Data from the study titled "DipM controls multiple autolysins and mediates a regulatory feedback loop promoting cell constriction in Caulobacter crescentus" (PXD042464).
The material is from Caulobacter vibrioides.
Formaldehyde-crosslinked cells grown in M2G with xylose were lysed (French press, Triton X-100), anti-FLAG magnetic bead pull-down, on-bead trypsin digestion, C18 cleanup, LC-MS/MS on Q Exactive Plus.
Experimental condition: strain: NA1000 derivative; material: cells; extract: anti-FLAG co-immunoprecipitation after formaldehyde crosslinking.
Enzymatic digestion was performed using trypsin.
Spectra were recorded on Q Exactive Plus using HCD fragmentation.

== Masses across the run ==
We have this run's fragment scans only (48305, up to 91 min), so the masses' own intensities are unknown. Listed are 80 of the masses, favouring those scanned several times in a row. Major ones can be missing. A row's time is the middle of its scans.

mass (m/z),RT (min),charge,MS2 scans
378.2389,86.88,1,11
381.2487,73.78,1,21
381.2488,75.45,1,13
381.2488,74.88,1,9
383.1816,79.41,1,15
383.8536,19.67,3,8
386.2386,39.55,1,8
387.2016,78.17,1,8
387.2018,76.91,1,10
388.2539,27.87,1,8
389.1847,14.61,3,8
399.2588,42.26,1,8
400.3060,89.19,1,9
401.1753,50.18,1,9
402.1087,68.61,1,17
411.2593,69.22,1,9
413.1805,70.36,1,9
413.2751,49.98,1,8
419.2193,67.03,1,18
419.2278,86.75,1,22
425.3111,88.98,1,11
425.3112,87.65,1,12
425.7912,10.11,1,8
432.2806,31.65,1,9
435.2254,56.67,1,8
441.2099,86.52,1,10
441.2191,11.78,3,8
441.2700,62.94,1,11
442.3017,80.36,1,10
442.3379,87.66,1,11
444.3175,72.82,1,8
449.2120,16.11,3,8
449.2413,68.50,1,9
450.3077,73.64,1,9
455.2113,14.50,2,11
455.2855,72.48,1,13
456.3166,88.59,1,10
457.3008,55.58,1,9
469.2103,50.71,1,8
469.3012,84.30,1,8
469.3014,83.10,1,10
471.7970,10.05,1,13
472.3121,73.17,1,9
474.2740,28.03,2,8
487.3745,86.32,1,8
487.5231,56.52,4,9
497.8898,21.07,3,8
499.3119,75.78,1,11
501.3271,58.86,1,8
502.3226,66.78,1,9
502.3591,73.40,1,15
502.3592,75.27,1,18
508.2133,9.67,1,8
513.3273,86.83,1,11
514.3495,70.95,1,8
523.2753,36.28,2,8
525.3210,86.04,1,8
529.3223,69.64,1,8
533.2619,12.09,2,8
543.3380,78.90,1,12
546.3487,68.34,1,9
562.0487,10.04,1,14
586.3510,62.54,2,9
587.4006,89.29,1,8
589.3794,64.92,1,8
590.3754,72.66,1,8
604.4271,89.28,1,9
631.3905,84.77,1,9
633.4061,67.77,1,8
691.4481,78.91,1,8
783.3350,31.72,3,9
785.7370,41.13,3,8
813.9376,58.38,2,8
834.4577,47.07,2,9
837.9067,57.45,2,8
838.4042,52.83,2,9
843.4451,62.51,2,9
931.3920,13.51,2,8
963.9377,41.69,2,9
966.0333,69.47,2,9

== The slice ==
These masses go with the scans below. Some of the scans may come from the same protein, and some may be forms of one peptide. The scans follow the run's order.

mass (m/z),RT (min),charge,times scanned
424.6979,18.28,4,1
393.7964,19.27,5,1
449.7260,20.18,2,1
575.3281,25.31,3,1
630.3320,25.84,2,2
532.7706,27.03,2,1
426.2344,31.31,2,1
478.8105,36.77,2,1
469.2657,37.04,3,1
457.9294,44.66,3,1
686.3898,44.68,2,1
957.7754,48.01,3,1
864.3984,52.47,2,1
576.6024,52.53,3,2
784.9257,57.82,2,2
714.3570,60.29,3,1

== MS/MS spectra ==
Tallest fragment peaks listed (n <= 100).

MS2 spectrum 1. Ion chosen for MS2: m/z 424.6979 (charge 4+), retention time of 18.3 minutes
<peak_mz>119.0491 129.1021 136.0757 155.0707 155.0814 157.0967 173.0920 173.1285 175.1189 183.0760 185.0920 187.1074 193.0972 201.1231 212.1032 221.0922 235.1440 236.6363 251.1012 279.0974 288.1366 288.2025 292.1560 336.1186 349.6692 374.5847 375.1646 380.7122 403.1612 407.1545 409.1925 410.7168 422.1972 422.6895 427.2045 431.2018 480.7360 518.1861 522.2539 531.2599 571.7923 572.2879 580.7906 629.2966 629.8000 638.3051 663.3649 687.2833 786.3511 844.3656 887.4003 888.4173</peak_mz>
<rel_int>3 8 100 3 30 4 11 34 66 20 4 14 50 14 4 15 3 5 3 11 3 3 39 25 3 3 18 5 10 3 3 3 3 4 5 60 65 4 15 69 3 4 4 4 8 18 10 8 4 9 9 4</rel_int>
Ion assignments: y_1 +R = 175.12, y_3 +HD = 427.20, y_4++ +R = 292.16, y_5++ +D = 349.67, y_6++ +Y = 431.20, y_7++ +V = 480.74, y_8++ +T = 531.26, y_9++ +V = 580.79, y_10++ +D = 638.31, y_3-H2O = 409.19, y_6-NH3 = 844.37, y_6-H2O++ = 422.20, y_6-NH3++ = 422.69, y_8-H2O++ = 522.25, y_9-H2O++ = 571.79, y_10-H2O++ = 629.30, y_10-NH3++ = 629.80, b_2-H2O = 183.08, b_4-H2O = 403.16, b_5-H2O = 518.19, a_2 = 173.09, internal-VT-CO = 173.13, internal-GY-CO = 193.10, internal-VT = 201.12, internal-GY = 221.09, internal-YD-CO = 251.10, internal-YD = 279.10, internal-GYD = 336.12, internal-AGYD = 407.15, imm. Y = 136.08
Matches:
1. EAGYDVTVYDRHDR (0.99)

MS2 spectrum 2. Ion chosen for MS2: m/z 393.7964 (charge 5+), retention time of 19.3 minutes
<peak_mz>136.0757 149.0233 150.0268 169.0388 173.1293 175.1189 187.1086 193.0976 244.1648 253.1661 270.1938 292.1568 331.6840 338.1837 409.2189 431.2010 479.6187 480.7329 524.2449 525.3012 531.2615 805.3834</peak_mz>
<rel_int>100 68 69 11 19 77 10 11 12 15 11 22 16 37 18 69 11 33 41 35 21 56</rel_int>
Relative to scan 1, the neutral mass is about 269.18 Da heavier. The peaks in common include scan 1's y_1, y_4++, y_6++, y_7++ and y_8++.
Ion assignments: y_1 +R = 175.12, y_4++ +RHD = 292.16, y_6++ +YD = 431.20, y_7++ +V = 480.73, y_8++ +T = 531.26, b_2 +LR = 270.19, b_7 = 805.38, b_2-NH3 = 253.17, imm. Y = 136.08
Matches:
1. LREAGYDVTVYDRHDR (0.90)

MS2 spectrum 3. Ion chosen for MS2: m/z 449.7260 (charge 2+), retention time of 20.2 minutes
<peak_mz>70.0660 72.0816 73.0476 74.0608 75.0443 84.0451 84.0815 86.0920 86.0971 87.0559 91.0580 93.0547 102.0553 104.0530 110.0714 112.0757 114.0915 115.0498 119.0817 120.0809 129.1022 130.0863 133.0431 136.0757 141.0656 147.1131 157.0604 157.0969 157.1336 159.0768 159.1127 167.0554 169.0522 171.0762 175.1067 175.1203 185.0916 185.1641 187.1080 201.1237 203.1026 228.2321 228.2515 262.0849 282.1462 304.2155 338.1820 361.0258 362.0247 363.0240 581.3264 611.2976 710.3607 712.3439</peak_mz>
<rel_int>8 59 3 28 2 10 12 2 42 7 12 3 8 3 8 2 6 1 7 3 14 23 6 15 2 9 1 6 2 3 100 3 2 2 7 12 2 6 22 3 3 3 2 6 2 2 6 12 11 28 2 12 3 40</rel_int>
Ion assignments: y_1 +R = 175.12, y_2 +Y = 338.18, y_4 +C[Carbamidomethyl]L = 611.30, y_5 +T = 712.34, b_2 +SV = 187.11, a_2 = 159.11, internal-VT = 201.12, internal-TC[Carbamidomethyl] = 262.08, imm. V = 72.08, imm. T = 74.06, imm. L/I = 86.10, imm. C(cam) = 133.04, imm. Y = 136.08
Matches:
1. SVTC[Carbamidomethyl]LYR (0.85)

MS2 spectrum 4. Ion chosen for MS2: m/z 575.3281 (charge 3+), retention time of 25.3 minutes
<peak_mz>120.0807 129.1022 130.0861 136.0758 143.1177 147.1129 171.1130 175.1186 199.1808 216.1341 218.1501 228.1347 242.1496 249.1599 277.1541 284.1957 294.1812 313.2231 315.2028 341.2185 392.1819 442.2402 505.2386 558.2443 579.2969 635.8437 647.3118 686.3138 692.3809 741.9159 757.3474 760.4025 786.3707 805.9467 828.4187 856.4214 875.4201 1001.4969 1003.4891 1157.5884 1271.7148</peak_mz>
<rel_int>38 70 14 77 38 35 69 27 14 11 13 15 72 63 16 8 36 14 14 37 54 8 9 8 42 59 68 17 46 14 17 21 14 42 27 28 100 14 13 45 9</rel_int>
Ion assignments: y_1 +K = 147.11, y_2 +A = 218.15, y_4 +SH = 442.24, y_8 = 786.37, y_10 +SK = 1001.50, y_12 +GV = 1157.59, y_12++ = 579.30, y_13++ +I = 635.84, y_14++ +I = 692.38, y_15++ +V = 741.92, y_17++ +GA = 805.95, b_2 +LG = 171.11, b_3 +A = 242.15, b_4 +V = 341.22, y_1-H2O = 129.10, y_1-NH3 = 130.09, a_2 = 143.12, a_4 = 313.22, internal-SK = 216.13, internal-GAV = 228.13, internal-AVI = 284.20, internal-VSK = 315.20
Matches:
1. LGAVIIGVSKDSAASHAK (0.99)
Likely interfering peptide: YIDIAASEGGR (2+), giving y_1 = 175.12, b_2 = 277.15, b_3 = 392.18, y_5 = 505.24, y_7 = 647.31, y_9 = 875.42

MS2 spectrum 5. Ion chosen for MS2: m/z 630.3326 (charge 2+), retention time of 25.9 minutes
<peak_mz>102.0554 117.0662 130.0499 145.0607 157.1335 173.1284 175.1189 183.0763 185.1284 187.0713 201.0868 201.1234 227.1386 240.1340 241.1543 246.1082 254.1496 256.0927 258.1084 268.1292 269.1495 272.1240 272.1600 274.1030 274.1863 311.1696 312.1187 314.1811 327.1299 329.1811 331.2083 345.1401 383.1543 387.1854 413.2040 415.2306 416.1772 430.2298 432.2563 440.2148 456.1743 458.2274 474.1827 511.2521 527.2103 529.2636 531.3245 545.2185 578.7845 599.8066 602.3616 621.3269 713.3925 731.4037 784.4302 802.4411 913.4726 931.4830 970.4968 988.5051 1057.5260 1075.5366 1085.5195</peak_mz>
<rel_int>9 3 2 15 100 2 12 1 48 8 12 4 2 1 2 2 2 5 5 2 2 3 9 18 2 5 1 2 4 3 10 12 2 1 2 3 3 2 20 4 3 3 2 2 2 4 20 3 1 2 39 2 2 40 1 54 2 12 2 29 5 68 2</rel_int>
Ion assignments: y_1 +R = 175.12, y_2 +V = 274.19, y_3 +G = 331.21, y_4 +T = 432.26, y_5 +V = 531.32, y_6 +A = 602.36, y_7 +E = 731.40, y_8 +A = 802.44, y_9 +E = 931.48, y_10 +G = 988.51, y_11 +S = 1075.54, b_2 +AL = 185.13, b_3 +S = 272.16, b_4 +G = 329.18, b_5 +E = 458.23, b_6 +A = 529.26, y_3-NH3 = 314.18, y_4-NH3 = 415.23, y_7-H2O = 713.39, y_8-H2O = 784.43, y_9-H2O = 913.47, y_10-H2O = 970.50, y_11-H2O = 1057.53, b_3-H2O = 254.15, b_4-H2O = 311.17, b_5-H2O = 440.21, b_6-H2O = 511.25, a_2 = 157.13, a_5 = 430.23, prec-H2O++ = 621.33, internal-SG-CO = 117.07, internal-SG = 145.06, internal-LS-CO = 173.13, internal-EA-H2O = 183.08, internal-GE = 187.07, internal-EA = 201.09, internal-LS = 201.12, internal-SGE-H2O = 256.09, internal-GEA = 258.11, internal-AEA = 272.12, internal-SGE = 274.10, internal-SGEA = 345.14, internal-LSGE = 387.19, imm. E = 102.06
Matches:
1. ALSGEAEAVTGVR (0.99)

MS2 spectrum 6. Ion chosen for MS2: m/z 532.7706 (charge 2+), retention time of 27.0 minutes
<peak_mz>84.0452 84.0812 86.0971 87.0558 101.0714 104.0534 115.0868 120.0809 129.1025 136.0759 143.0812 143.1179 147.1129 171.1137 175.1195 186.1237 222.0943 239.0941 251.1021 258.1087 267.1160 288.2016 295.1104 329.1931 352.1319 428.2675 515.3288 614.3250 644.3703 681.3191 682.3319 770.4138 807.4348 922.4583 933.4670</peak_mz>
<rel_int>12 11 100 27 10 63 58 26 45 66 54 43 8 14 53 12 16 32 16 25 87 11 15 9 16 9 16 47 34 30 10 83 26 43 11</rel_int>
Ion assignments: y_1 +R = 175.12, y_2 +L = 288.20, y_4 +QV = 515.33, y_5 +E = 644.37, y_6 +Y = 807.43, y_7 +D = 922.46, b_2 +AA = 143.08, b_3 +D = 258.11, a_2 = 115.09, imm. E-H2O = 84.05, imm. L/I = 86.10, imm. Q = 101.07, imm. Y = 136.08
Matches:
1. AADYEQVLR (0.99)
Likely interfering peptide: MYGVGEVGPR (2+), giving b_2 = 295.11, y_3 = 329.19, b_3 = 352.13, y_6 = 614.33, y_8 = 770.41

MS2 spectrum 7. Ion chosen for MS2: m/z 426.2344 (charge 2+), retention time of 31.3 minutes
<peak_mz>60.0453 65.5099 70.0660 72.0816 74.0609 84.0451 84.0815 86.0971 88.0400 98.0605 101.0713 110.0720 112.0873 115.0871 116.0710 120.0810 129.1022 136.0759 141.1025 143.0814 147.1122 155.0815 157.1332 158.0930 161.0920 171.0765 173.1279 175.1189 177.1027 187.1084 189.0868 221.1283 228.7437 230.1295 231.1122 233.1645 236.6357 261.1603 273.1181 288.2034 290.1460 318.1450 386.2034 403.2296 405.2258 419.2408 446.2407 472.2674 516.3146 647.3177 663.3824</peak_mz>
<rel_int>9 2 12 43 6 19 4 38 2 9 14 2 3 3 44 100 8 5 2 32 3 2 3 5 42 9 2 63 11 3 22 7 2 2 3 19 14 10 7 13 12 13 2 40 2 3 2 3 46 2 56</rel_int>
Ion assignments: y_1 +R = 175.12, y_2 +D = 290.15, y_3 +I = 403.23, y_4 +L = 516.31, y_5 +F = 663.38, b_2 +ST = 189.09, y_1-NH3 = 158.09, y_2-NH3 = 273.12, y_3-NH3 = 386.20, b_2-H2O = 171.08, b_3-H2O = 318.15, a_1 = 60.05, a_2 = 161.09, internal-FL-CO = 233.16, internal-FL = 261.16, imm. T = 74.06, imm. L/I = 86.10, imm. D = 88.04, imm. R-NH3 = 112.09, imm. F = 120.08
Matches:
1. STFLIDR (0.99)

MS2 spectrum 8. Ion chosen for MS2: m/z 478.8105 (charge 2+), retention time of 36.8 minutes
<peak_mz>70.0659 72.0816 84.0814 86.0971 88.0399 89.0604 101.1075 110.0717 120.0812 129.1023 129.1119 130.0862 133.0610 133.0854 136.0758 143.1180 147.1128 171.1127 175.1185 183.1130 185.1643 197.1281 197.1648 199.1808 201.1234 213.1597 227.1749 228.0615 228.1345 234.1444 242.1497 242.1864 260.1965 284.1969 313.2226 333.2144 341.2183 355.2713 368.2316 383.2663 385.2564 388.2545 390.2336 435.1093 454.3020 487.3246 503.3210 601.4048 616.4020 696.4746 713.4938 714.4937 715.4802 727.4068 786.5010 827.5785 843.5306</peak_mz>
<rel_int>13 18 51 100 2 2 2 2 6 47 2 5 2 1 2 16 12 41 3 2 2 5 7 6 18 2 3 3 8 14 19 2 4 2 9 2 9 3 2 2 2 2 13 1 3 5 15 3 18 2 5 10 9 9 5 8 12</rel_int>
Against scan 4, this peptide measures about 767.36 Da lighter. Recurring here: that scan's b_2, b_3, b_4 and y_1. Shifted by that mass: that scan's y_10 to 234.14 (y_2 here), y_12 to 390.23 (y_4 here).
Ion assignments: y_1 +K = 147.11, y_2 +S = 234.14, y_3 +V = 333.21, y_4 +G = 390.23, y_5 +I = 503.32, y_6 +I = 616.40, y_8 +AV = 786.50, y_9 +G = 843.53, b_2 +LG = 171.11, b_3 +A = 242.15, b_4 +V = 341.22, b_5 +I = 454.30, y_1-H2O = 129.10, y_1-NH3 = 130.09, a_2 = 143.12, a_4 = 313.22, internal-VI-CO = 185.16, internal-II-CO = 199.18, internal-VI = 213.16, internal-II = 227.17, internal-GAV = 228.13, internal-AVI = 284.20, internal-VIIG = 383.27, imm. V = 72.08, imm. K-NH3 = 84.08, imm. L/I = 86.10, imm. K = 101.11
Matches:
1. LGAVIIGVSK (0.99)
Likely interfering peptide: KLLIVGALK (2+), giving b_2 = 242.19, y_2 = 260.20, b_3 = 355.27, y_4 = 388.25, y_5 = 487.32, y_7 = 713.49

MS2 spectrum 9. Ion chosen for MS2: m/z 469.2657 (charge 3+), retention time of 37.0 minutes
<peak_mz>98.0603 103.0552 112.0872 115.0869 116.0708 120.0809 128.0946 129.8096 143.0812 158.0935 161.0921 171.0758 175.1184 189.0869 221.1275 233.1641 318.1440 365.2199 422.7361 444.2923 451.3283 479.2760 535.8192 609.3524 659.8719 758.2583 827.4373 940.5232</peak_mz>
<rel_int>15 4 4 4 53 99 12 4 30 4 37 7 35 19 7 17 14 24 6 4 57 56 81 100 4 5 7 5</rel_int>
Ion assignments: y_1 +R = 175.12, y_4 +GVI = 444.29, y_6++ +RE = 365.22, y_7++ +D = 422.74, y_8++ +I = 479.28, y_9++ +L = 535.82, y_10++ +F = 609.35, y_11++ +T = 659.87, b_2 +ST = 189.09, y_1-NH3 = 158.09, y_7-NH3 = 827.44, y_8-NH3 = 940.52, b_2-H2O = 171.08, b_3-H2O = 318.14, a_2 = 161.09, imm. R-NH3 = 112.09, imm. F = 120.08
Matches:
1. STFLIDREGVIR (0.99)

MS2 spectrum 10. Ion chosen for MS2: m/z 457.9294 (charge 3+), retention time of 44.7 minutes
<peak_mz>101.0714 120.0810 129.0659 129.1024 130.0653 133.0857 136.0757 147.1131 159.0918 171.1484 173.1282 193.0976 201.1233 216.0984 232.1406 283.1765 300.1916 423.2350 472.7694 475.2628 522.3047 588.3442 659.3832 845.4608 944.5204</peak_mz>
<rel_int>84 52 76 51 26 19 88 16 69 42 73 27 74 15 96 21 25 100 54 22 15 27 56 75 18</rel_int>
Ion assignments: y_2 +GR = 232.14, y_4 +KD = 475.26, y_5 +I = 588.34, y_6 +A = 659.38, y_7 +W = 845.46, y_7++ = 423.24, y_8++ +V = 472.77, y_9++ +V = 522.30, b_2 +GA = 129.07, b_3 +S = 216.10, a_2 = 101.07, internal-SL-CO = 173.13, internal-SL = 201.12, internal-SLV = 300.19, imm. W = 159.09
Matches:
1. GASLVVWAIKDGR (0.99)

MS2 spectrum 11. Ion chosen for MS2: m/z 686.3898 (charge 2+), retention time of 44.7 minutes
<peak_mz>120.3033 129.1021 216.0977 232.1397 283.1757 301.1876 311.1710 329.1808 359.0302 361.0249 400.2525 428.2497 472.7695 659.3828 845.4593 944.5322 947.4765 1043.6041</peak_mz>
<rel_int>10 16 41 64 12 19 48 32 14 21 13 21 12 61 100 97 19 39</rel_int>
The same neutral mass as scan 10, in a different charge state and at about the same time. Shared peaks include that scan's b_3, y_2, y_6, y_7 and y_8++.
Ion assignments: y_2 +GR = 232.14, y_6 = 659.38, y_7 +W = 845.46, y_8 +V = 944.53, y_8++ = 472.77, y_9 +V = 1043.60, b_3 +GAS = 216.10, b_4 +L = 329.18, b_5 +V = 428.25, b_4-H2O = 311.17, a_4 = 301.19, a_5 = 400.25
Matches:
1. GASLVVWAIKDGR (0.99)

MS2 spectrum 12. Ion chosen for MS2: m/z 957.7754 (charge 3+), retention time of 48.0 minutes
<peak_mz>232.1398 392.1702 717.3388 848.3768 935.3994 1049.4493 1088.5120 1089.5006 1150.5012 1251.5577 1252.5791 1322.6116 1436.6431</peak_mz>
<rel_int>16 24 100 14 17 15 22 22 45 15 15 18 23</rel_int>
Ion assignments: y_2 +GR = 232.14, y_3 +C[Carbamidomethyl] = 392.17, y_6 +PEV = 717.34, y_7 +M = 848.38, y_8 +S = 935.40, y_9 +N = 1049.45, y_10 +T = 1150.50, y_13 +SQA = 1436.64, b_10 = 1088.51, b_11 +Y = 1251.56, b_12 +A = 1322.61
Matches:
1. MTAEGRLEEAYALSQATNSMPEVC[Carbamidomethyl]GR (0.90)

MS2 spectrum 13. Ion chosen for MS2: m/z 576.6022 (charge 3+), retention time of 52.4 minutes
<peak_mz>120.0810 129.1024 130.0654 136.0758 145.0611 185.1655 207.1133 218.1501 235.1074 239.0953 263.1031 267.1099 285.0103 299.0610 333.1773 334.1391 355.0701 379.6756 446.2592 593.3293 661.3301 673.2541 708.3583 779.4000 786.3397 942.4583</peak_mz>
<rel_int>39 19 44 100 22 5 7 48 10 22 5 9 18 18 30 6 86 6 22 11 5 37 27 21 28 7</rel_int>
Ion assignments: y_2 +AK = 218.15, y_3 +D = 333.18, y_4 +I = 446.26, y_5 +F = 593.33, y_6 +D = 708.36, y_7 +A = 779.40, y_8 +Y = 942.46, y_11++ +HEI = 661.33, b_2 +SG = 145.06, b_6 = 673.25, b_7 +I = 786.34, y_1-H2O = 129.10, internal-YA-CO = 207.11, internal-YA = 235.11, internal-DF = 263.10, internal-HE = 267.11, internal-ADF = 334.14, imm. F = 120.08, imm. Y = 136.08
Matches:
1. SGDFHEIYADFIDAK (0.99)

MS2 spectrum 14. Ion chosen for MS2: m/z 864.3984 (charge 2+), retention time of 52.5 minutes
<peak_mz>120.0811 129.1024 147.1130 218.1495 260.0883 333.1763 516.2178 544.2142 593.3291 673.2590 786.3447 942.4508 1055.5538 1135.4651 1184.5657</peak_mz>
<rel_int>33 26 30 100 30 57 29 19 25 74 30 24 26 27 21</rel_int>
The same neutral mass as scan 13, in a different charge state and at about the same time. The peaks in common include that scan's b_6, b_7, y_2, y_3, y_5 and y_8.
Ion assignments: y_1 +K = 147.11, y_2 +A = 218.15, y_3 +D = 333.18, y_5 +FI = 593.33, y_8 +YAD = 942.45, y_9 +I = 1055.55, y_10 +E = 1184.57, b_3 +SGD = 260.09, b_5 +FH = 544.21, b_6 +E = 673.26, b_7 +I = 786.34, b_10 +YAD = 1135.47, y_1-H2O = 129.10, a_5 = 516.22, imm. F = 120.08
Matches:
1. SGDFHEIYADFIDAK (0.99)

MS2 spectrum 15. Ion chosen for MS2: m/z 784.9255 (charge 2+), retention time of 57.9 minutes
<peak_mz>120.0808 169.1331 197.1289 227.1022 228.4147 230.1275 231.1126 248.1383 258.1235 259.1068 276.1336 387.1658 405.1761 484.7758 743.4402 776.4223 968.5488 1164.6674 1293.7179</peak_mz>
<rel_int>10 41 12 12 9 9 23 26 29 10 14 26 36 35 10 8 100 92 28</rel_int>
Ion assignments: y_6 = 743.44, y_8 +PQ = 968.55, y_8++ = 484.78, y_10 +PV = 1164.67, y_11 +E = 1293.72, b_2 +QF = 276.13, b_3 +E = 405.18, b_2-H2O = 258.12, b_2-NH3 = 259.11, b_3-H2O = 387.17, a_2 = 248.14, internal-PV-CO = 169.13, internal-PV = 197.13, internal-EP = 227.10, imm. F = 120.08
Matches:
1. QFEPVPQLLENVR (0.90)

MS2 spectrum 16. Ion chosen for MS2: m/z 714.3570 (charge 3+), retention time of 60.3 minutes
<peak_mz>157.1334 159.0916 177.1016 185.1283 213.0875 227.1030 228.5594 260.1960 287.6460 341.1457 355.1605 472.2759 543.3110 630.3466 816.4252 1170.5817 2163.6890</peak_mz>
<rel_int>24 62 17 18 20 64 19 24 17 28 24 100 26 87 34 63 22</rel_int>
Ion assignments: y_2 +LK = 260.20, y_4 +PD = 472.28, y_5 +A = 543.31, y_6 +S = 630.35, y_7 +W = 816.43, y_10 +PEQ = 1170.58, b_2 +AL = 185.13, a_2 = 157.13, internal-PD = 213.09, internal-EP = 227.10, internal-PEN = 341.15, internal-PEQ = 355.16, imm. W = 159.09
Matches:
1. ALGFEPENLPEQWSAPDLK (0.90)

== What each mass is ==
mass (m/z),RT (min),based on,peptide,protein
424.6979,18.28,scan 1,EAGYDVTVYDRHDR,gltD
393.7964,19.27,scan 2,LREAGYDVTVYDRHDR,gltD
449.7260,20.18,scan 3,SVTC[Carbamidomethyl]LYR,gltD
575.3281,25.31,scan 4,LGAVIIGVSKDSAASHAK,thioredoxin-dependent peroxiredoxin (A0A0H3CAR2)
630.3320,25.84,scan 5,ALSGEAEAVTGVR,gltD
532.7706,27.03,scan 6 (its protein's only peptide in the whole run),AADYEQVLR,MerR-family transcriptional regulator (A0A0H3C4F7) (rests on one peptide)
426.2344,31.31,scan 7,STFLIDR,thioredoxin-dependent peroxiredoxin (A0A0H3CAR2)
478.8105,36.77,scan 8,LGAVIIGVSK,thioredoxin-dependent peroxiredoxin (A0A0H3CAR2)
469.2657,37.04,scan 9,STFLIDREGVIR,thioredoxin-dependent peroxiredoxin (A0A0H3CAR2)
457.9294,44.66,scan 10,GASLVVWAIKDGR,gltD
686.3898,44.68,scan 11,GASLVVWAIKDGR,gltD
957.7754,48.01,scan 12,MTAEGRLEEAYALSQATNSMPEVC[Carbamidomethyl]GR,gltD
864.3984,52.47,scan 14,SGDFHEIYADFIDAK,gltD
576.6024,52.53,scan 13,SGDFHEIYADFIDAK,gltD
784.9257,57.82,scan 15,QFEPVPQLLENVR,glmM
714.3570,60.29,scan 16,ALGFEPENLPEQWSAPDLK,gltD

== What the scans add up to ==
- Scans 1, 2, 3, 5, 10, 11, 12, 13, 14 and 16: 8 peptides of Glutamate synthase (NADPH) small chain GltD (gltD, A0A0H3CCY2). These scans cover residues 25-39, 71-96, 166-181, 315-321, 352-364, 399-417 and 447-459 of its 481 residues.
- Scans 4, 7, 8 and 9: 4 peptides of thioredoxin-dependent peroxiredoxin (CCNA_01947, A0A0H3CAR2). These scans cover residues 60-77 and 119-130 of its 153 residues.